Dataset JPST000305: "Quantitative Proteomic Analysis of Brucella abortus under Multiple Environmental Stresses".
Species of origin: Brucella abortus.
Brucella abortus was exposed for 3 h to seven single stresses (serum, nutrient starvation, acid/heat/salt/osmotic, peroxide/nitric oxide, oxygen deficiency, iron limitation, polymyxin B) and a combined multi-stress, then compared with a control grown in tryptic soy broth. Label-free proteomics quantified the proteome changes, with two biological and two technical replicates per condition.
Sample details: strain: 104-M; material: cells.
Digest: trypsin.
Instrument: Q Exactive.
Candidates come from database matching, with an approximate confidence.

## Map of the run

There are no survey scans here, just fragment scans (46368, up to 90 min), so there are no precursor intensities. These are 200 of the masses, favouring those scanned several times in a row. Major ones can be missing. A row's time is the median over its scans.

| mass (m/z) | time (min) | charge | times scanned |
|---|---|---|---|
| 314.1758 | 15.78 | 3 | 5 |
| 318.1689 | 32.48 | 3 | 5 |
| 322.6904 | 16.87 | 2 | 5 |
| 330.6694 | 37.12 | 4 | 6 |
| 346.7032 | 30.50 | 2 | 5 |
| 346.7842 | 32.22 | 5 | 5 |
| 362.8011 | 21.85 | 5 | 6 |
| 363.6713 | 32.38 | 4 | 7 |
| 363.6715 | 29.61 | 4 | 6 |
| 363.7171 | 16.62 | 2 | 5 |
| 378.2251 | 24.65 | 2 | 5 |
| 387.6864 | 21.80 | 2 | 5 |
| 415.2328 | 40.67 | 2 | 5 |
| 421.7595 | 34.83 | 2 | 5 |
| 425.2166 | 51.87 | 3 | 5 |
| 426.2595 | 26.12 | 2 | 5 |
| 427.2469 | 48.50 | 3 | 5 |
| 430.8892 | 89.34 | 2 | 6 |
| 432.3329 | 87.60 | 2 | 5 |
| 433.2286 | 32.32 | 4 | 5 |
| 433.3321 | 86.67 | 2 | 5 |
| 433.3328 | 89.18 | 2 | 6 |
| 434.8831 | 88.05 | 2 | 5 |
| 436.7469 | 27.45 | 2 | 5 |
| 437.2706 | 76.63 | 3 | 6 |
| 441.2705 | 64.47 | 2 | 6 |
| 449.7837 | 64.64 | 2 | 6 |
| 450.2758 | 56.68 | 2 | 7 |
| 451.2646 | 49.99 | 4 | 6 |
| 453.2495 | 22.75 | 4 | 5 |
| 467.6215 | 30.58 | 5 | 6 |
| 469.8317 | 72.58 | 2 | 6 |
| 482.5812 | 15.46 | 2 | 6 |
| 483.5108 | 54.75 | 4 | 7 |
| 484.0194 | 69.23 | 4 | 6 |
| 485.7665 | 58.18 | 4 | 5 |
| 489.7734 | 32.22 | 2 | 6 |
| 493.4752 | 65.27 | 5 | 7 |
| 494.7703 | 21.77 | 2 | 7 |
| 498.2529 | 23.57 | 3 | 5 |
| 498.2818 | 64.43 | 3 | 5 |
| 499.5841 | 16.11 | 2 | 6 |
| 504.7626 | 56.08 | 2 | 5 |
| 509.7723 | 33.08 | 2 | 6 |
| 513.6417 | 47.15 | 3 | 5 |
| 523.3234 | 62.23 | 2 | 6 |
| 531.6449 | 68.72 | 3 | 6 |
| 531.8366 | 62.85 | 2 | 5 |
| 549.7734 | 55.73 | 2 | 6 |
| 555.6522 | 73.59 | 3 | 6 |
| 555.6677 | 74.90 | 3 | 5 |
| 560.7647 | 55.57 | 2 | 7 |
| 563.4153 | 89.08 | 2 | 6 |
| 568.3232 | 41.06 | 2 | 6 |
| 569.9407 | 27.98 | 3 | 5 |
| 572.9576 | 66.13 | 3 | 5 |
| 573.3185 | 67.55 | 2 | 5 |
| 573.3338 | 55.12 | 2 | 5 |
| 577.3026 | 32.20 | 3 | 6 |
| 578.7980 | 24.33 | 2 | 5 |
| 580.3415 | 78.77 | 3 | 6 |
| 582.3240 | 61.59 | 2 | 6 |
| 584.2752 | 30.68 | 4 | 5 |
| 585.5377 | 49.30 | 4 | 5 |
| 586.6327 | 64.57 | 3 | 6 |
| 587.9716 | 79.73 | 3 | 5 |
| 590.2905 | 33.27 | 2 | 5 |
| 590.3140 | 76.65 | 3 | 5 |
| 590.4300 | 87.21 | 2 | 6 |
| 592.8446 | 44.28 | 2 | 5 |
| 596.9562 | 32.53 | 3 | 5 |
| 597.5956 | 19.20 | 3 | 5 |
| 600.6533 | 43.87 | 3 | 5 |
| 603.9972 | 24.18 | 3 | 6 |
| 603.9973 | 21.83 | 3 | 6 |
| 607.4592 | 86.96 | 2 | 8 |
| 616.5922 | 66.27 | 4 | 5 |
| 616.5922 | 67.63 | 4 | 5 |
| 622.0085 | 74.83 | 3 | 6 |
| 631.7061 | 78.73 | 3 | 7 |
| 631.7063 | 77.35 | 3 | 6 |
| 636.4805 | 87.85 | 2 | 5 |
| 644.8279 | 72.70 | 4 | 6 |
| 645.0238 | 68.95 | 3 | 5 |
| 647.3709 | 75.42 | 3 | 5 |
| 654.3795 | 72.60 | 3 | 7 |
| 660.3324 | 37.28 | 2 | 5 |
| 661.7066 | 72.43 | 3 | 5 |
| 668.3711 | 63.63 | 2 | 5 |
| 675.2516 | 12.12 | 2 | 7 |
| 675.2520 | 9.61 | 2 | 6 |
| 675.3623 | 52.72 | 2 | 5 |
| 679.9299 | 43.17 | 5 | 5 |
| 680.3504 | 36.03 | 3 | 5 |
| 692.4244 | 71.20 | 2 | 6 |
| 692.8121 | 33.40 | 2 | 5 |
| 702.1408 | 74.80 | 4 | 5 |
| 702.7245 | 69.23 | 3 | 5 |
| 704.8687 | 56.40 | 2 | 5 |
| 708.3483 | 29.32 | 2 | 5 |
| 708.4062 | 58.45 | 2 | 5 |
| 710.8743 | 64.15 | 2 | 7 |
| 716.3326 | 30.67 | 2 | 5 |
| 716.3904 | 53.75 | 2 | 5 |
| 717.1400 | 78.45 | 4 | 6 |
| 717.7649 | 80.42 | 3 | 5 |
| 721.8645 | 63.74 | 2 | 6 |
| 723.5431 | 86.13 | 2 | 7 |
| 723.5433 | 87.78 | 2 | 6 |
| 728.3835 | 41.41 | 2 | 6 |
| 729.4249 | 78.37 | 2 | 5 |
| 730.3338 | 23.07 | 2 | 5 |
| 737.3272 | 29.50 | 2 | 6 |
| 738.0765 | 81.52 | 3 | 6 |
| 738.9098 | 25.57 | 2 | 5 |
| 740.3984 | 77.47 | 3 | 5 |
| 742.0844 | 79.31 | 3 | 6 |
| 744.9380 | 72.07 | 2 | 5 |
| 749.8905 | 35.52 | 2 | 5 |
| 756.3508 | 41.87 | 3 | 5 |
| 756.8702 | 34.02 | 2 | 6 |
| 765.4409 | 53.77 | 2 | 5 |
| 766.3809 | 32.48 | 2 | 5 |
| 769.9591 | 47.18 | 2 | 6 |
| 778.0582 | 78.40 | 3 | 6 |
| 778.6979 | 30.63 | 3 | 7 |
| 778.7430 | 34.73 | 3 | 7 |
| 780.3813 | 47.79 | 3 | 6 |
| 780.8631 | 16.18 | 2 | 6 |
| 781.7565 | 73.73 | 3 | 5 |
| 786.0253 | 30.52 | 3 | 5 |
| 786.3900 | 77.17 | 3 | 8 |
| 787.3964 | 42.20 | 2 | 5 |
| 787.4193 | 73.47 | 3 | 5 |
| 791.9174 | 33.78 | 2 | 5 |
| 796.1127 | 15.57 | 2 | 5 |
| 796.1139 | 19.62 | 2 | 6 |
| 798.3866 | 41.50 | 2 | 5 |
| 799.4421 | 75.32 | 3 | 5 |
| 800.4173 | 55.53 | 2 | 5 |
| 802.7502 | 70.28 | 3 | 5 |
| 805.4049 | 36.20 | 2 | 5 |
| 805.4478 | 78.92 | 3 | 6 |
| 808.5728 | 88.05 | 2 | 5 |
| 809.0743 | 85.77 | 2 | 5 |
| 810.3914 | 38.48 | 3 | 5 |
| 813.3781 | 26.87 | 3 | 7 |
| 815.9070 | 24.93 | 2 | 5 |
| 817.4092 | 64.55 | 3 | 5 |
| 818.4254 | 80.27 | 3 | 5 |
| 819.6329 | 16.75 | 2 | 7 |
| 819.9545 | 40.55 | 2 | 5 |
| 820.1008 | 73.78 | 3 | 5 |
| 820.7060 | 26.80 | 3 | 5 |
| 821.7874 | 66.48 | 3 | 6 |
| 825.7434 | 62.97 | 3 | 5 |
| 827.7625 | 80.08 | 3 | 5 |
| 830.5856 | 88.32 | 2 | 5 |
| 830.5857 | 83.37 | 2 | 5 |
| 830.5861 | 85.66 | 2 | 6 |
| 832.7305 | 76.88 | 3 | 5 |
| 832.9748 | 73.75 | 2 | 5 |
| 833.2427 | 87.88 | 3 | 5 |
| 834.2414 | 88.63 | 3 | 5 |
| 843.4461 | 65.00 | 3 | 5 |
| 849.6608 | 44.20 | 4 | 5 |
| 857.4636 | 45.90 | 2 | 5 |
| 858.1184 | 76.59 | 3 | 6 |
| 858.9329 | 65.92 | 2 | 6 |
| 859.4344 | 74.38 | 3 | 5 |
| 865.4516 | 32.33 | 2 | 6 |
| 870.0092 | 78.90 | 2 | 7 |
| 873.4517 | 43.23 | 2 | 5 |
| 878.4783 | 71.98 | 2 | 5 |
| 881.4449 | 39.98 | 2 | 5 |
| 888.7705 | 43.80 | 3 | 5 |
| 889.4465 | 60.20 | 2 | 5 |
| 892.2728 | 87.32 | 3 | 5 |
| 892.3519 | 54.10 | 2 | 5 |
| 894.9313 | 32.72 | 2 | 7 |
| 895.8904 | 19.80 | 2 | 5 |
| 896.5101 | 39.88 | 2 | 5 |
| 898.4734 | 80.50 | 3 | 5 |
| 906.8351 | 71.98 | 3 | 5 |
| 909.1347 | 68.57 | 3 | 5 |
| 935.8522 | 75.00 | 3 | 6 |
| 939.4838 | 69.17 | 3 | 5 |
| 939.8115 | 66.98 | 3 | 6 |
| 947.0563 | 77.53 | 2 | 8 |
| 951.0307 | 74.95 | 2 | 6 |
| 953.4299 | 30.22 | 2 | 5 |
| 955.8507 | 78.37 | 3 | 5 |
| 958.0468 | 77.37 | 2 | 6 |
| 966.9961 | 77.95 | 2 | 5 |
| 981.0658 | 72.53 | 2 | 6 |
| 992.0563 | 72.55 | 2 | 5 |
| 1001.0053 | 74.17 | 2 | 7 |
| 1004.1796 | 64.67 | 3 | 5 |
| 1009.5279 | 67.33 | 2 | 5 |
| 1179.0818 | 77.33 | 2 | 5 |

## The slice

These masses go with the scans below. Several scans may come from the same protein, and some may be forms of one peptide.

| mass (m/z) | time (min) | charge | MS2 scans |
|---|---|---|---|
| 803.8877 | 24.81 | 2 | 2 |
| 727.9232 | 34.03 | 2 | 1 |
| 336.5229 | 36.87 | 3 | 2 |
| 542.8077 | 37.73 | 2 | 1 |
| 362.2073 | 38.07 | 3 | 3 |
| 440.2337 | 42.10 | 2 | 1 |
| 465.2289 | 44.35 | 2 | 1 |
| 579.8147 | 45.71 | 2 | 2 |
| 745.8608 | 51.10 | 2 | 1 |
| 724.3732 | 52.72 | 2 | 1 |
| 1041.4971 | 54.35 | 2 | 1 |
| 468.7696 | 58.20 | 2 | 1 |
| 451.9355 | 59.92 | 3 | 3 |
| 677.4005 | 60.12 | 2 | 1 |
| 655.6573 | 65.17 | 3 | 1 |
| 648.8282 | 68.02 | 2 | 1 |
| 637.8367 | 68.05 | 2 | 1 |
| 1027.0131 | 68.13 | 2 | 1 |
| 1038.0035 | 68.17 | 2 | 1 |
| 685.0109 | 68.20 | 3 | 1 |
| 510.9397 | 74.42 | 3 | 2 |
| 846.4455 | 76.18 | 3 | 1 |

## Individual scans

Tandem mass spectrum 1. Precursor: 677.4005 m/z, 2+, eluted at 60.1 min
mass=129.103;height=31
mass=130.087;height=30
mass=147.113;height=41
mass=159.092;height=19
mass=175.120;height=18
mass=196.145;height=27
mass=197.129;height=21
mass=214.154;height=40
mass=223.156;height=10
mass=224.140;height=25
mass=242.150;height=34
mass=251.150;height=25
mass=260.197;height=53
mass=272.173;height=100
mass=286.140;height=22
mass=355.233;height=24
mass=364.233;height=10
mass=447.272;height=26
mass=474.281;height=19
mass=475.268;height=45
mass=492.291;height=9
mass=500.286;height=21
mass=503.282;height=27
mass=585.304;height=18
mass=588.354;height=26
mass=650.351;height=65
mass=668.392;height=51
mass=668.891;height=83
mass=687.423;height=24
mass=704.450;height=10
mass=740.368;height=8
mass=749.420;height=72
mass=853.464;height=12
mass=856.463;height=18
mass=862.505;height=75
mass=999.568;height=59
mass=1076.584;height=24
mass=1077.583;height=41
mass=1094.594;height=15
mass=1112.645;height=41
Top hit: QLLHLVFGGELK
Confidence: very strong, 99%
Source protein: DUF4170 domain-containing protein (BruAb2_0209, Q579N2)
Fragment annotation:
129.103  y1-18
130.087  y1-17
147.113  y1
214.154  a2
223.156  LH-28 internal
224.140  b2-18
242.150  b2
251.150  LH internal
260.197  y2
355.233  b3
364.233  LLH internal
474.281  b4-18
475.268  b4-17
492.291  b4
500.286  y9^2
503.282  y5
588.354  b5-17
650.351  y6
668.392  parent-18^2
668.891  parent-17^2
687.423  b6-17
704.450  b6
749.420  y7
862.505  y8
999.568  y9
1076.584  b10-18
1077.583  b10-17
1094.594  b10
1112.645  y10

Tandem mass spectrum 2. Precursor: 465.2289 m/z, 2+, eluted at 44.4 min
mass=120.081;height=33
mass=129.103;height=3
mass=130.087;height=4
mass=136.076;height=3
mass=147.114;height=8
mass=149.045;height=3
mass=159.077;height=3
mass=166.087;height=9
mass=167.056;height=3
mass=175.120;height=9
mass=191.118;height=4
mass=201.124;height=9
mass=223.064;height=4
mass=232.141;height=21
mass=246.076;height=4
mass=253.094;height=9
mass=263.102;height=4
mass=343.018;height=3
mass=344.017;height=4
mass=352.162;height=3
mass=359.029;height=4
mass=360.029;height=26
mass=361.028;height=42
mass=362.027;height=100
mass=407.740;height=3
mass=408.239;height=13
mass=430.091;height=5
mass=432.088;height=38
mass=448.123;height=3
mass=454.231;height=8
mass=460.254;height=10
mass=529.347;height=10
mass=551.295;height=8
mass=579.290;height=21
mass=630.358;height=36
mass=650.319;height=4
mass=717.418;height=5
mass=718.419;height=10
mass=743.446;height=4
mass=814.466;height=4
Top hit: HDVNIANF
Confidence: moderate, 75%
Source protein: D-3-phosphoglycerate dehydrogenase (serA-1, Q57BJ5), if the peptide is right
Fragment annotation:
120.081  immonium F
166.087  y1
253.094  b2
263.102  y2-17
352.162  b3
551.295  a5
579.290  b5

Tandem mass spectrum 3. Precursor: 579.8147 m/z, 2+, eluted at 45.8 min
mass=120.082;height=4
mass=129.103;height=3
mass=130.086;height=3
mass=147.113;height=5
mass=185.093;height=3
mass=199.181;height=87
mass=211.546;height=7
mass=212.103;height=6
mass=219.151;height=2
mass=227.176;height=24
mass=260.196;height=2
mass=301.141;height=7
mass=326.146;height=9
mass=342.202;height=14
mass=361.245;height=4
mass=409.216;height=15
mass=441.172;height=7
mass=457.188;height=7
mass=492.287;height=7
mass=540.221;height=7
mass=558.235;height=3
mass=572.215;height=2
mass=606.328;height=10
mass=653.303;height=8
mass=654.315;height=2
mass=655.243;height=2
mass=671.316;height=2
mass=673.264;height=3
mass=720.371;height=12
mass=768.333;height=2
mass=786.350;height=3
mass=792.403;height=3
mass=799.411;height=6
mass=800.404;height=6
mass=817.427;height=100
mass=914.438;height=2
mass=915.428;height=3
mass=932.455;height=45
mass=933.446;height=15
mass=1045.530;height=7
Top hit: LLDPNNMTLK
Confidence: very strong, 99%
Source protein: DUF4170 domain-containing protein (BruAb2_0209, Q579N2)
Fragment annotation:
129.103  y1-18
130.086  y1-17
147.113  y1
199.181  a2
212.103  PN internal
227.176  b2
260.196  y2
326.146  PNN internal
342.202  b3
361.245  y3
409.216  y7^2
441.172  DPNN internal
457.188  PNNM internal
492.287  y4
558.235  PNNMT internal
606.328  y5
671.316  PNNMTL internal
720.371  y6
799.411  y7-18
800.404  y7-17
817.427  y7
914.438  y8-18
915.428  y8-17
932.455  y8
1045.530  y9

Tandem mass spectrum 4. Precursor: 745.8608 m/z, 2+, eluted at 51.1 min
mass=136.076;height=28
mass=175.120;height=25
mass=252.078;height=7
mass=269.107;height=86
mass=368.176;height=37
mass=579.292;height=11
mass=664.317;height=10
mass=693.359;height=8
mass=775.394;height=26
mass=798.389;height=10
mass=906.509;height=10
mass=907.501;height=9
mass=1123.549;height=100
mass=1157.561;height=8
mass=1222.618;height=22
Top hit: MHVPLDYETVMR
Confidence: strong, 85%
Source protein: Metallo-beta-lactamase domain-containing protein (BruAb1_1003, Q57DD1)
Fragment annotation:
136.076  immonium Y
175.120  y1
269.107  b2
368.176  b3
798.389  y6
1123.549  y9
1222.618  y10

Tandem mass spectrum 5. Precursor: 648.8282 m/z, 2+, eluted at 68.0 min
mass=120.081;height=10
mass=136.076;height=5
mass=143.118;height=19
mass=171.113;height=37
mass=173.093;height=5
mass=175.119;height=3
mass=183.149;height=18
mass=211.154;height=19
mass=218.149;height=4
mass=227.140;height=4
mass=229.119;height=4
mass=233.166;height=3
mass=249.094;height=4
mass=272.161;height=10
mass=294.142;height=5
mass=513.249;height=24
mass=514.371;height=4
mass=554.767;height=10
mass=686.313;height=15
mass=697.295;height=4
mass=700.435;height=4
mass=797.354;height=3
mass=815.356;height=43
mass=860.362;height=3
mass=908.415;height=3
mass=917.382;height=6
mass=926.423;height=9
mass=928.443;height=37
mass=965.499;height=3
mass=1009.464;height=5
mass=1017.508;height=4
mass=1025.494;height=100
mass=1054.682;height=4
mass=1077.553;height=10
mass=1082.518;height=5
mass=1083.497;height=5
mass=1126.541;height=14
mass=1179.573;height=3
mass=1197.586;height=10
Top hit: VATPLEFNVGEV, carrying a sodium ion in place of a proton (+21.982 Da) at an undetermined site
Confidence: strong, 90%
Source protein: D-3-phosphoglycerate dehydrogenase (serA-1, Q57BJ5)
Fragment annotation:
120.081  immonium F
143.118  a2
171.113  b2
173.093  AT internal
272.161  b3
686.313  y6
797.354  y7-18
815.356  y7
928.443  y8
1025.494  y9
1126.541  y10
1179.573  b11
1197.586  y11

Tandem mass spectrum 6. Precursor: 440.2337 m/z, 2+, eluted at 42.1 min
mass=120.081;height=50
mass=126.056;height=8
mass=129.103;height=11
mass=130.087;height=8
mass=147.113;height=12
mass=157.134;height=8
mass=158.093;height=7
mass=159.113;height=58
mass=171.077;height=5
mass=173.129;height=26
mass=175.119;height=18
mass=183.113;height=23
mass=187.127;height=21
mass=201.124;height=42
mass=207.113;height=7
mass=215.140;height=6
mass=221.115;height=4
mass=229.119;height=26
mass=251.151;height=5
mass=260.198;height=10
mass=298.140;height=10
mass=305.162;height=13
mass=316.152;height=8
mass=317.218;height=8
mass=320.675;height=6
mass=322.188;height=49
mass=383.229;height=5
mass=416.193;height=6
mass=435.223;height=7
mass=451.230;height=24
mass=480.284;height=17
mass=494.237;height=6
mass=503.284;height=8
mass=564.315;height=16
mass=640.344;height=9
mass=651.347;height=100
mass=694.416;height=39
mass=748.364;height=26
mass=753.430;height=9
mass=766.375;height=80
Top hit: LDSLEFR
Confidence: very strong, 99%
Source protein: DUF4170 domain-containing protein (BruAb2_0209, Q579N2)
Fragment annotation:
120.081  immonium F
158.093  y1-17
175.119  y1
201.124  a2
229.119  b2
298.140  b3-18
305.162  y2-17
316.152  b3
322.188  y2
451.230  y3
564.315  y4
651.347  y5
748.364  y6-18
766.375  y6

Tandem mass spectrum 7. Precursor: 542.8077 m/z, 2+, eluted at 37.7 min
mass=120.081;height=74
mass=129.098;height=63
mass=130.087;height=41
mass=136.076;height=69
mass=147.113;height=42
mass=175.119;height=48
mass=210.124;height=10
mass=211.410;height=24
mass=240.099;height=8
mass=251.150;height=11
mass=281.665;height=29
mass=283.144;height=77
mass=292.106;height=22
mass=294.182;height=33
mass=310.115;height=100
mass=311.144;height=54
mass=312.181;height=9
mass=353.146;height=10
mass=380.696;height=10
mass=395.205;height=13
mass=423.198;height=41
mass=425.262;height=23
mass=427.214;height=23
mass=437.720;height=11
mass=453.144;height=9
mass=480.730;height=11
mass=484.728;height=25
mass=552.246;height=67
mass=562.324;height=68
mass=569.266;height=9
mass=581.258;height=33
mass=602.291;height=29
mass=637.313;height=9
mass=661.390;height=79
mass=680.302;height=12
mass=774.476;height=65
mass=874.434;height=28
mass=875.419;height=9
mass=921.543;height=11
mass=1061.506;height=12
Top hit: YFIVHLHR
Confidence: very strong, 99%
Source protein: DUF4170 domain-containing protein (BruAb2_0209, Q579N2)
Fragment annotation:
120.081  immonium F
136.076  immonium Y
175.119  y1
251.150  HL internal
281.665  y4^2
283.144  a2
311.144  b2
312.181  y2
425.262  y3
562.324  y4
661.390  y5
774.476  y6
921.543  y7

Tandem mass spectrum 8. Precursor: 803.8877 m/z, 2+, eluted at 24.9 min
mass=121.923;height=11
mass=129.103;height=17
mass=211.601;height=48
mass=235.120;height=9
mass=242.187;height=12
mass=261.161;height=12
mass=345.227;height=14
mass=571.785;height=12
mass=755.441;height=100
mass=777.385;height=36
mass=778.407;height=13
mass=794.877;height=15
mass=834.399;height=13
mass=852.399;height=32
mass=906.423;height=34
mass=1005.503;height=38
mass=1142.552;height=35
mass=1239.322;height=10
Top hit: ETPHHVEPGYDGLR
Confidence: strong, 90%
Source protein: Metallo-beta-lactamase domain-containing protein (BruAb1_1003, Q57DD1)
Fragment annotation:
345.227  y3
571.785  y10^2
777.385  y7
794.877  parent-18^2
906.423  y8
1005.503  y9
1142.552  y10

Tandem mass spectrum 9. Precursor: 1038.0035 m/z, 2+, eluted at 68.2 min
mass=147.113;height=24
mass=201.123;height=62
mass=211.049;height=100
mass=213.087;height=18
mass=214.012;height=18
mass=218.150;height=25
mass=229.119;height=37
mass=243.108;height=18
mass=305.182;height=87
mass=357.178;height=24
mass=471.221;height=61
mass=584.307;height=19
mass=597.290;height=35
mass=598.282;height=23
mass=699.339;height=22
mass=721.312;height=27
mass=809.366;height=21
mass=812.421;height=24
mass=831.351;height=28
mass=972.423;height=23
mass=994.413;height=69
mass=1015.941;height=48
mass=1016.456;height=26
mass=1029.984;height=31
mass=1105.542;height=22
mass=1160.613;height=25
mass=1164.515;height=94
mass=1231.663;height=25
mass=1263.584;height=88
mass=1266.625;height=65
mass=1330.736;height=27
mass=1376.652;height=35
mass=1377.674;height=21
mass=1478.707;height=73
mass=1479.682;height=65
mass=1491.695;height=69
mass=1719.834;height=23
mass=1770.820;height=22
Top hit: DLQNLDIVGIYPDYESAK with a sodium ion in place of a proton (+21.982 Da) (unlocalised)
Confidence: strong, 90%
Source protein: DUF4170 domain-containing protein (BruAb2_0209, Q579N2)
Fragment annotation:
147.113  y1
201.123  a2
218.150  y2
229.119  b2
243.108  QN internal
305.182  y3
357.178  b3
471.221  b4
584.307  b5
597.290  y5
699.339  b6
812.421  b7
831.351  y7
994.413  y8
1164.515  y10
1263.584  y11
1478.707  b13
1491.695  y13
1770.820  b15

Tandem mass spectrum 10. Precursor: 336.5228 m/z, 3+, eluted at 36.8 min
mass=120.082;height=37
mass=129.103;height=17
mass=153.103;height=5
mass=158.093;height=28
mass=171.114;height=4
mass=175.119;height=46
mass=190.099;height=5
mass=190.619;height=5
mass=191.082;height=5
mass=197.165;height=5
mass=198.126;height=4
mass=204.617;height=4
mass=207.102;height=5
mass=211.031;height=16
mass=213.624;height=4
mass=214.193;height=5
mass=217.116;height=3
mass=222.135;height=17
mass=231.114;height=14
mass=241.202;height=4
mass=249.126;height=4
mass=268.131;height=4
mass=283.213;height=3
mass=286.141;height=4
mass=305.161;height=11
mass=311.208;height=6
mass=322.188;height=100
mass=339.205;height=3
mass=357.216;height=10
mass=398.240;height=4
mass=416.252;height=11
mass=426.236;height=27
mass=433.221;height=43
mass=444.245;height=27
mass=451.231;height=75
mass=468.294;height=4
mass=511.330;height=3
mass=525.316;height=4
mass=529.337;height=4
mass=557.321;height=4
Against scan 6, the neutral mass is about 128.09 Da heavier. Recurring here: scan 6's y1, y2 and y3. Shifted by that mass: that scan's b2 to 357.216 (b3 here), b3 to 444.245 (b4 here).
Top hit: KLDSLEFR
Confidence: very strong, 99%
Source protein: DUF4170 domain-containing protein (BruAb2_0209, Q579N2)
Fragment annotation:
120.082  immonium F
158.093  y1-17
175.119  y1
213.624  b4-18^2
214.193  a2
217.116  y3-18^2
305.161  y2-17
322.188  y2
339.205  b3-18
357.216  b3
416.252  a4
426.236  b4-18
433.221  y3-18
444.245  b4
451.231  y3

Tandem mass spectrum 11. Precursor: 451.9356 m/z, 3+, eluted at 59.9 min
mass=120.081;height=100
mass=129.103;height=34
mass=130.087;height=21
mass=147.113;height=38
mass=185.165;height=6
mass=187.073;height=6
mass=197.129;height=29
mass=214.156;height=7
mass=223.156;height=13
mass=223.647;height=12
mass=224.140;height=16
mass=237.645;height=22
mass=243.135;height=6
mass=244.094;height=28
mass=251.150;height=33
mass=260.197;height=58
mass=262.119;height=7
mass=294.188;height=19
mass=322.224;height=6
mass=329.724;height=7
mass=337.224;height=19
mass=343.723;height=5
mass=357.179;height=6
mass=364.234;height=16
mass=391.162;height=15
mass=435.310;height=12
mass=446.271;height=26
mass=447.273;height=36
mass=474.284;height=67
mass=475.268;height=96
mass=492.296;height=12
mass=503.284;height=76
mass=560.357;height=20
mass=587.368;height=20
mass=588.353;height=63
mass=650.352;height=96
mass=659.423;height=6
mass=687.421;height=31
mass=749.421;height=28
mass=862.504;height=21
Same neutral mass as scan 1, in a different charge state and at about the same time. The peaks in common include scan 1's b4, y1, y2, y5, y6, y7 and y8.
Top hit: QLLHLVFGGELK
Confidence: very strong, 99%
Source protein: DUF4170 domain-containing protein (BruAb2_0209, Q579N2)
Fragment annotation:
120.081  immonium F
129.103  y1-18
130.087  y1-17
147.113  y1
187.073  GE internal
214.156  a2
223.156  LH-28 internal
224.140  b2-18
237.645  b4-18^2
243.135  EL internal
244.094  GGE internal
251.150  LH internal
260.197  y2
262.119  FGG internal
294.188  b5-18^2
337.224  b3-18
343.723  b6-18^2
357.179  GGEL internal
364.234  LLH internal
391.162  FGGE internal
474.284  b4-18
475.268  b4-17
492.296  b4
503.284  y5
587.368  b5-18
588.353  b5-17
650.352  y6
687.421  b6-17
749.421  y7
862.504  y8

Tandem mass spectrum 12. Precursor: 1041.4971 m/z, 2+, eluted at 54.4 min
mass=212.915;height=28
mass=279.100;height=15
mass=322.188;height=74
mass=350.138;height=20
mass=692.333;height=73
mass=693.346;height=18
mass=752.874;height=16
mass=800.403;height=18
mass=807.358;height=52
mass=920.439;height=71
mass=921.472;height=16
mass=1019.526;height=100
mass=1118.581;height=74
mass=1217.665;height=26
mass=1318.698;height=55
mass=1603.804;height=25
Top hit: YDAEGNNTVVVIDTGPDFR
Confidence: very strong, 99%
Source protein: Metallo-beta-lactamase domain-containing protein (BruAb1_1003, Q57DD1)
Fragment annotation:
279.100  b2
322.188  y2
350.138  b3
692.333  y6
807.358  y7
920.439  y8
1019.526  y9
1118.581  y10
1217.665  y11
1318.698  y12
1603.804  y15

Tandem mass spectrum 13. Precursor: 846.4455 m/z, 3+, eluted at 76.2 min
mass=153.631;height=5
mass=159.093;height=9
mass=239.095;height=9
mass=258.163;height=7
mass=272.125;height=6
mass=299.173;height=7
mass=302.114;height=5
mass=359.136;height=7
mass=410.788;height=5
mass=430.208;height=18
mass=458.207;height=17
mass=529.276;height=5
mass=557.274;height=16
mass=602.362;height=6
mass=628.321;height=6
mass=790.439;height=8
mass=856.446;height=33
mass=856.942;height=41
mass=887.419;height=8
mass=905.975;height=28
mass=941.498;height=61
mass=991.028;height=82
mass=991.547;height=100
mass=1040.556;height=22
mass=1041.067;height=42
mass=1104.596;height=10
Top hit: not identified

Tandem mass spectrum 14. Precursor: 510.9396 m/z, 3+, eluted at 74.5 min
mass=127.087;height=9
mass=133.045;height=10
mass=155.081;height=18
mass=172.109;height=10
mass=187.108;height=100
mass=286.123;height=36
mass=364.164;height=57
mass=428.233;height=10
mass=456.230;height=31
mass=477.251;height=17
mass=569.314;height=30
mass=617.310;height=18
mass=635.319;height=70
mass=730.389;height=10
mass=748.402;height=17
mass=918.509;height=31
Top hit: DVPGMIGLLGTIC[Carbamidomethyl]GK
Confidence: strong, 90%
Source protein: D-3-phosphoglycerate dehydrogenase (serA-1, Q57BJ5)
Fragment annotation:
127.087  PG-28 internal
133.045  immonium C(cam)
155.081  PG internal
187.108  a2
286.123  PGM internal
364.164  y3
456.230  PGMIG internal
477.251  y4
569.314  PGMIGL internal
617.310  y6-18
635.319  y6
730.389  y7-18
748.402  y7
918.509  y9

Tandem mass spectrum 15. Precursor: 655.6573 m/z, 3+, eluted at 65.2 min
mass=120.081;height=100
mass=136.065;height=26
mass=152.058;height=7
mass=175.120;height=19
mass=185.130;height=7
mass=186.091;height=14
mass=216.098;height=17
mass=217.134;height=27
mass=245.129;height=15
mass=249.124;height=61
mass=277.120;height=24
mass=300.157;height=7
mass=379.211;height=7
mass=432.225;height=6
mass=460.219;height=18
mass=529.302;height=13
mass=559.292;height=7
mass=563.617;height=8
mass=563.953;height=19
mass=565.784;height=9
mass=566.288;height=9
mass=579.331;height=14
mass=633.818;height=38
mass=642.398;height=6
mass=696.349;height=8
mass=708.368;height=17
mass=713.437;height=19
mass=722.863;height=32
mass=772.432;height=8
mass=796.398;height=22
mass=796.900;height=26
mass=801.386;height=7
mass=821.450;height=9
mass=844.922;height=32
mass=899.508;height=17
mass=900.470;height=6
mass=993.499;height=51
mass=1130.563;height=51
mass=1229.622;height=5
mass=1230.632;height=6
Top hit: FEPFSQVHGDIESLGFR
Confidence: very strong, 99%
Source protein: Metallo-beta-lactamase domain-containing protein (BruAb1_1003, Q57DD1)
Fragment annotation:
120.081  immonium F
175.120  y1
216.098  SQ internal
217.134  PF-28 internal
245.129  PF internal
249.124  a2
277.120  b2
379.211  y3
460.219  PFSQ internal
559.292  PFSQV internal
563.617  y15^3
565.784  y10^2
566.288  y10^2 iso1
579.331  y5
696.349  PFSQVH internal
708.368  y6
722.863  y13^2
796.398  y14^2
796.900  y14^2 iso1
821.450  y7
844.922  y15^2
993.499  y9
1130.563  y10
1229.622  y11
1230.632  y11 iso1

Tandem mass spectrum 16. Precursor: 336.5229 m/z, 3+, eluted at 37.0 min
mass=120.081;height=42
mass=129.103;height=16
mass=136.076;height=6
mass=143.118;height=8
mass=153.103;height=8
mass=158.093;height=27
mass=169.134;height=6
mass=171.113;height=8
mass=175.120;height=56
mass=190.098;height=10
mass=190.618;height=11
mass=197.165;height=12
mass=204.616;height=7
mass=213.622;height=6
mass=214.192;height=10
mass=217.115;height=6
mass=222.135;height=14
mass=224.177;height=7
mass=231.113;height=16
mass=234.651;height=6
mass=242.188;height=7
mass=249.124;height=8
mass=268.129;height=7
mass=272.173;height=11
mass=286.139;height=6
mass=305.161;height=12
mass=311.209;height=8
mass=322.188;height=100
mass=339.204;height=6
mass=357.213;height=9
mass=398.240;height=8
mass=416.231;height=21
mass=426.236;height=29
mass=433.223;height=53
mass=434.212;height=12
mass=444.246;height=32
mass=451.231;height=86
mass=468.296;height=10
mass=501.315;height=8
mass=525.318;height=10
Same precursor as scan 10 and at about the same time. Shared peaks include that scan's b3, b4, y1, y2 and y3.
Top hit: KLDSLEFR
Confidence: very strong, 99%
Source protein: DUF4170 domain-containing protein (BruAb2_0209, Q579N2)
Fragment annotation:
120.081  immonium F
158.093  y1-17
175.120  y1
213.622  b4-18^2
214.192  a2
217.115  y3-18^2
224.177  b2-18
242.188  b2
305.161  y2-17
322.188  y2
339.204  b3-18
357.213  b3
426.236  b4-18
433.223  y3-18
444.246  b4
451.231  y3

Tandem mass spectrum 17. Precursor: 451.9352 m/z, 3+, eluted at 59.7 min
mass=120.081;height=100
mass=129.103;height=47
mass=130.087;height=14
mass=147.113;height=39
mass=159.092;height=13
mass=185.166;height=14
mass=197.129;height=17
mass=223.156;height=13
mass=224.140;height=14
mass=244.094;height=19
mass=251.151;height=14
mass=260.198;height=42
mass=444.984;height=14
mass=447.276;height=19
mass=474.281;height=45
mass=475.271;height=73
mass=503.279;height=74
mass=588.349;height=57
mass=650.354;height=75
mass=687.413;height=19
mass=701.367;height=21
Same precursor as scan 11 and at about the same time. The peaks in common include scan 11's y1, y2, y5 and y6.
Top hit: QLLHLVFGGELK
Confidence: strong, 90%
Source protein: DUF4170 domain-containing protein (BruAb2_0209, Q579N2)
Fragment annotation:
120.081  immonium F
129.103  y1-18
130.087  y1-17
147.113  y1
223.156  LH-28 internal
224.140  b2-18
244.094  GGE internal
251.151  LH internal
260.198  y2
474.281  b4-18
475.271  b4-17
503.279  y5
588.349  b5-17
650.354  y6
687.413  b6-17

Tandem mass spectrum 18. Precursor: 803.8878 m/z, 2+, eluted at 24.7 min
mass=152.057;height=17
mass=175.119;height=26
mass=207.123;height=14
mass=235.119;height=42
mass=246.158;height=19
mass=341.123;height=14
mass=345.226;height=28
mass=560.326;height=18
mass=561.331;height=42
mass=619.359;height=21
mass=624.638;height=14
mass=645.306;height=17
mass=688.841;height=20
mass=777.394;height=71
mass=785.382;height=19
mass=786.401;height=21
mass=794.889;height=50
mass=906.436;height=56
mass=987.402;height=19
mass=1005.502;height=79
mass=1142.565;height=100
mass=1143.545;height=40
The same precursor as scan 8 and at about the same time. The peaks in common include scan 8's y3, y7, y8, y9 and y10.
Top hit: ETPHHVEPGYDGLR
Confidence: very strong, 99%
Source protein: Metallo-beta-lactamase domain-containing protein (BruAb1_1003, Q57DD1)
Fragment annotation:
175.119  y1
207.123  PH-28 internal
235.119  PH internal
345.226  y3
688.841  y12^2
777.394  y7
794.889  parent-18^2
906.436  y8
1005.502  y9
1142.565  y10

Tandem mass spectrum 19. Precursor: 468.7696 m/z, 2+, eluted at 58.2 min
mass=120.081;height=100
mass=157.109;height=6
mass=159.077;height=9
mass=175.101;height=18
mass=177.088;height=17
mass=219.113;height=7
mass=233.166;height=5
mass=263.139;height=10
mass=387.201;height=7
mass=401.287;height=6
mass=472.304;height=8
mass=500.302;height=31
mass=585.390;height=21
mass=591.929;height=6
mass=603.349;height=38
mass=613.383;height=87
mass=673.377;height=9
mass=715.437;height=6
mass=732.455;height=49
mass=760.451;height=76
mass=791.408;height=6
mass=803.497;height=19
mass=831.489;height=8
Top hit: unidentified

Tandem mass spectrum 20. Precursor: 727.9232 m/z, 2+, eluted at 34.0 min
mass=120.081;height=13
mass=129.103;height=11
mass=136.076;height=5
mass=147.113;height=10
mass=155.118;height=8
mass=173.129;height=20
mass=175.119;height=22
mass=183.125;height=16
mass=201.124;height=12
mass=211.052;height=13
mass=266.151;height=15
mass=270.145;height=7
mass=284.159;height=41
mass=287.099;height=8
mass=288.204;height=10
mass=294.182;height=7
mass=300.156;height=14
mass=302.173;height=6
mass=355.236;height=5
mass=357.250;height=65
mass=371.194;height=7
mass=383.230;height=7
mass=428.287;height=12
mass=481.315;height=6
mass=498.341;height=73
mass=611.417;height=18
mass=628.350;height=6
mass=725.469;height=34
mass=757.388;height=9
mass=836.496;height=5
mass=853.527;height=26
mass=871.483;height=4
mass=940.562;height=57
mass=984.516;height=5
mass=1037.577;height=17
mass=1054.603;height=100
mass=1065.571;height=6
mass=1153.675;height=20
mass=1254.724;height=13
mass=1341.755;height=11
Top hit: not identified

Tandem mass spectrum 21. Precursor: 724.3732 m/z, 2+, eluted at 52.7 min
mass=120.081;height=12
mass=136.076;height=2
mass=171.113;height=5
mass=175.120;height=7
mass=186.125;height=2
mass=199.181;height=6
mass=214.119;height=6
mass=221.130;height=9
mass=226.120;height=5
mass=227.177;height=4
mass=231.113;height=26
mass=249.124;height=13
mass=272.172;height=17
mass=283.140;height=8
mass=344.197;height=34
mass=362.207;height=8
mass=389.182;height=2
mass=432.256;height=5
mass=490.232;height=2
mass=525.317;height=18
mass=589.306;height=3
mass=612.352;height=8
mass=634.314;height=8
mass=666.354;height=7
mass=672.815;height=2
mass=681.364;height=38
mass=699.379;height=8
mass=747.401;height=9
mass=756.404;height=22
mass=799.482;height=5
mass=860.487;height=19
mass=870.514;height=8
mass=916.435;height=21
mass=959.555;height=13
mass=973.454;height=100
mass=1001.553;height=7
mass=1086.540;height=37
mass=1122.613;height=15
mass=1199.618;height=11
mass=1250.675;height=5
Top hit: FTLLGC[Carbamidomethyl]GSSPGVPR
Confidence: very strong, 99%
Source protein: Metallo-beta-lactamase domain-containing protein (BruAb1_1003, Q57DD1)
Fragment annotation:
120.081  immonium F
171.113  LG internal
175.120  y1
199.181  LL-28 internal
221.130  a2
227.177  LL internal
231.113  b2-18
249.124  b2
272.172  y2
344.197  b3-18
362.207  b3
525.317  y5
612.352  y6
681.364  y7-18
699.379  y7
756.404  y8
916.435  y9
973.454  y10
1086.540  y11
1199.618  y12

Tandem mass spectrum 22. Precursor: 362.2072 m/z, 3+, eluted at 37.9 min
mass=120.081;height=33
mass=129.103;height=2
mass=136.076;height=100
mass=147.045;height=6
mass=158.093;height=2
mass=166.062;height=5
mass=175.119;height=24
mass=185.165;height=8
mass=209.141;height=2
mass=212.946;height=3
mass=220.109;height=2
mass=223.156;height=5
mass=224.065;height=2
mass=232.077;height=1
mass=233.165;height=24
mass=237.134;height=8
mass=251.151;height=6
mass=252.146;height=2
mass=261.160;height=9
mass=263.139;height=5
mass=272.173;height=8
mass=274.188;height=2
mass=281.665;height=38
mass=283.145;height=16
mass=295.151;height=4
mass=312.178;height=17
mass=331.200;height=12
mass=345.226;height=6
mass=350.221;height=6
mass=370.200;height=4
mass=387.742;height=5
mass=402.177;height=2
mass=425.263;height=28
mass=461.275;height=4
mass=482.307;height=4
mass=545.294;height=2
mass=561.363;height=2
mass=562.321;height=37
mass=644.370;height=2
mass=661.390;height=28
Same neutral mass as scan 7, at another charge and at about the same time. Recurring here: scan 7's y1, y2, y3, y4, y4^2 and y5.
Top hit: YFIVHLHR
Confidence: very strong, 99%
Source protein: DUF4170 domain-containing protein (BruAb2_0209, Q579N2)
Fragment annotation:
120.081  immonium F
136.076  immonium Y
158.093  y1-17
175.119  y1
209.141  VH-28 internal
223.156  HL-28 internal
233.165  FI-28 internal
237.134  VH internal
251.151  HL internal
261.160  FI internal
281.665  y4^2
283.145  a2
295.151  y2-17
312.178  y2
331.200  y5^2
350.221  IVH internal
387.742  y6^2
425.263  y3
461.275  y7^2
545.294  y4-17
562.321  y4
644.370  y5-17
661.390  y5

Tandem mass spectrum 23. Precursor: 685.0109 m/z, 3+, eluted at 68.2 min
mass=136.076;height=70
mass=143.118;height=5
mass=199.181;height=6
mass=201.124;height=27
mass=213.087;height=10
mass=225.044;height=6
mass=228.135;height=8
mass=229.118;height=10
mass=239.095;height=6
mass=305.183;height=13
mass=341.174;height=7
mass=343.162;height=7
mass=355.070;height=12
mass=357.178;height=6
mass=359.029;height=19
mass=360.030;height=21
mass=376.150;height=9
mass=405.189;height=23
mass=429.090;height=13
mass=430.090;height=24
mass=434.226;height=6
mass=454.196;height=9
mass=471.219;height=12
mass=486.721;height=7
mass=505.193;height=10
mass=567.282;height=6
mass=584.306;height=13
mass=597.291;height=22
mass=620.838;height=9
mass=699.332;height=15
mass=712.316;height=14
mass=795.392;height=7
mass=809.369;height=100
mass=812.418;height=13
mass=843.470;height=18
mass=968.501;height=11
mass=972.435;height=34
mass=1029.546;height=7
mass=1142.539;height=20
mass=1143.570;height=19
Against scan 9, this peptide measures about 21.98 Da lighter. Shared peaks include scan 9's b2, b3, b4, b5, b6, b7, y3 and y5. Shifted by that mass: scan 9's y7 to 809.369, y8 to 972.435, y10 to 1142.539.
Top hit: DLQNLDIVGIYPDYESAK
Confidence: very strong, 99%
Source protein: DUF4170 domain-containing protein (BruAb2_0209, Q579N2)
Fragment annotation:
136.076  immonium Y
201.124  a2
213.087  PD internal
228.135  NL internal
229.118  b2
305.183  y3
343.162  NLD internal
357.178  b3
376.150  YPD internal
405.189  y7^2
434.226  y4
454.196  b4-17
471.219  b4
486.721  y8^2
505.193  PDYE internal
567.282  b5-17
584.306  b5
597.291  y5
699.332  b6
712.316  y6
795.392  b7-17
809.369  y7
812.418  b7
968.501  b9
972.435  y8
1142.539  y10

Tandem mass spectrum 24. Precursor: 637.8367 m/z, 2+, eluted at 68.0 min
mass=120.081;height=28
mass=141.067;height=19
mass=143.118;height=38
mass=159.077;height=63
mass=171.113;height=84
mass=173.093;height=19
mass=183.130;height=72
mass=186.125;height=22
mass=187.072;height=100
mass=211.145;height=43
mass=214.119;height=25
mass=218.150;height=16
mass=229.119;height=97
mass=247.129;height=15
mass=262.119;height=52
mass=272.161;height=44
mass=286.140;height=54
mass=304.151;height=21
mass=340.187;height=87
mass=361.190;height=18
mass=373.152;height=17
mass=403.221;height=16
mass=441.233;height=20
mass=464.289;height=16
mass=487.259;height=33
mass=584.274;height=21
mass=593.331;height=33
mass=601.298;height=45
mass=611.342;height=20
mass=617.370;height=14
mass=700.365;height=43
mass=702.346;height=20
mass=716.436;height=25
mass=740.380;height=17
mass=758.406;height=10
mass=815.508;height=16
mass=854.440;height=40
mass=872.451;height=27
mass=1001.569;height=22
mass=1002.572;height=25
Top hit: VATPLEFNVGEV
Confidence: very strong, 99%
Source protein: D-3-phosphoglycerate dehydrogenase (serA-1, Q57BJ5)
Fragment annotation:
120.081  immonium F
143.118  a2
171.113  b2
229.119  y2-18
247.129  y2
272.161  b3
286.140  y3-18
304.151  y3
340.187  PLE internal
361.190  FNV internal
403.221  y4
441.233  TPLE internal
464.289  b5-18
487.259  PLEF internal
593.331  b6-18
601.298  PLEFN internal
611.342  b6
700.365  PLEFNV internal
758.406  b7
854.440  b8-18
872.451  b8

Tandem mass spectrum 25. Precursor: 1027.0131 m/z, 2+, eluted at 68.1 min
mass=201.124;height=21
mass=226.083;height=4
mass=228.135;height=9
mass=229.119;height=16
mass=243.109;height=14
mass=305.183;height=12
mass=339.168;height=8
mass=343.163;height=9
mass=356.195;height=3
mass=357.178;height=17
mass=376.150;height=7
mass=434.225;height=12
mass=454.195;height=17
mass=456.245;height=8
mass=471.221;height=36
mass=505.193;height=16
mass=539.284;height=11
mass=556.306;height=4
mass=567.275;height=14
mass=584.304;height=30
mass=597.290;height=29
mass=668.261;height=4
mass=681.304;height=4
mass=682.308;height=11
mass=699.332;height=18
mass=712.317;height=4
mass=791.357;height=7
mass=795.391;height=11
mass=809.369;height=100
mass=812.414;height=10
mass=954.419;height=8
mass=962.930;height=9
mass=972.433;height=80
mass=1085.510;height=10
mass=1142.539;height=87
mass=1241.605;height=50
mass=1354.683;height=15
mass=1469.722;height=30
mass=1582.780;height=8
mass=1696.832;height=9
The same neutral mass as scan 23, in a different charge state and at about the same time. Shared peaks include scan 23's b7, y3, y4, y5, y6, y7, y8 and y10.
Top hit: DLQNLDIVGIYPDYESAK
Confidence: very strong, 99%
Source protein: DUF4170 domain-containing protein (BruAb2_0209, Q579N2)
Fragment annotation:
201.124  a2
228.135  NL internal
229.119  b2
243.109  QN internal
305.183  y3
339.168  b3-18
343.163  NLD internal
356.195  LQN internal
357.178  b3
376.150  YPD internal
434.225  y4
454.195  b4-17
456.245  NLDI internal
471.221  b4
505.193  PDYE internal
556.306  a5
567.275  b5-17
584.304  b5
597.290  y5
682.308  b6-17
699.332  b6
712.317  y6
791.357  y7-18
795.391  b7-17
809.369  y7
812.414  b7
954.419  y8-18
972.433  y8
1085.510  y9
1142.539  y10
1241.605  y11
1354.683  y12
1469.722  y13
1696.832  y15

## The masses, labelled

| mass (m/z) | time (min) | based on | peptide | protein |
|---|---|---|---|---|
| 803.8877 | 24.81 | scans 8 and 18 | ETPHHVEPGYDGLR | Metallo-beta-lactamase domain-containing protein (Q57DD1) |
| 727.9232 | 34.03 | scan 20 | unknown | - |
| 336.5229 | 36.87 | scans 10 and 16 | KLDSLEFR | DUF4170 domain-containing protein (Q579N2) |
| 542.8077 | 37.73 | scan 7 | YFIVHLHR | DUF4170 domain-containing protein (Q579N2) |
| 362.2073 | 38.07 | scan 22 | YFIVHLHR | DUF4170 domain-containing protein (Q579N2) |
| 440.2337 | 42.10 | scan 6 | LDSLEFR | DUF4170 domain-containing protein (Q579N2) |
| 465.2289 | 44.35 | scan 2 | HDVNIANF (uncertain) | serA-1, if the peptide is right |
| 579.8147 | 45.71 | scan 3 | LLDPNNMTLK | DUF4170 domain-containing protein (Q579N2) |
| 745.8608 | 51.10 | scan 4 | MHVPLDYETVMR | Metallo-beta-lactamase domain-containing protein (Q57DD1) |
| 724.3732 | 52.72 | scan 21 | FTLLGC[Carbamidomethyl]GSSPGVPR | Metallo-beta-lactamase domain-containing protein (Q57DD1) |
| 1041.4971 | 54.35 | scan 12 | YDAEGNNTVVVIDTGPDFR | Metallo-beta-lactamase domain-containing protein (Q57DD1) |
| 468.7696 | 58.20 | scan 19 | unknown | - |
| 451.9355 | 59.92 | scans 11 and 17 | QLLHLVFGGELK | DUF4170 domain-containing protein (Q579N2) |
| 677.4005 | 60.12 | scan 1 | QLLHLVFGGELK | DUF4170 domain-containing protein (Q579N2) |
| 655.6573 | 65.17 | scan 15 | FEPFSQVHGDIESLGFR | Metallo-beta-lactamase domain-containing protein (Q57DD1) |
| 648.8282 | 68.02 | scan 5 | VATPLEFNVGEV plus a sodium ion in place of a proton (+21.982 Da), site not determined | serA-1 |
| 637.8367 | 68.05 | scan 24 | VATPLEFNVGEV | serA-1 |
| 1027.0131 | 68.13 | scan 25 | DLQNLDIVGIYPDYESAK | DUF4170 domain-containing protein (Q579N2) |
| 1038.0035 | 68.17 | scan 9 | DLQNLDIVGIYPDYESAK + a sodium ion in place of a proton (+21.982 Da) (site open) | DUF4170 domain-containing protein (Q579N2) |
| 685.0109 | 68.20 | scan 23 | DLQNLDIVGIYPDYESAK | DUF4170 domain-containing protein (Q579N2) |
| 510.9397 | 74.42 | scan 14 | DVPGMIGLLGTIC[Carbamidomethyl]GK | serA-1 |
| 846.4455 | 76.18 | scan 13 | unknown | - |

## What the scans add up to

- Scans 1, 3, 6, 7, 9, 10, 11, 16, 17, 22, 23 and 25: 6 peptides of DUF4170 domain-containing protein (BruAb2_0209, Q579N2). These scans cover residues 9-46 and 64-81 of its 83 residues.
- Scans 4, 8, 12, 15, 18 and 21: 5 peptides of Metallo-beta-lactamase domain-containing protein (BruAb1_1003, Q57DD1). These scans cover residues 10-23, 50-68, 163-179 and 242-267 of its 272 residues.
- Scans 5, 14 and 24: 2 peptides of D-3-phosphoglycerate dehydrogenase (serA-1, Q57BJ5). These scans cover residues 463-477 and 522-533 of its 533 residues. Scan 2 may belong here too.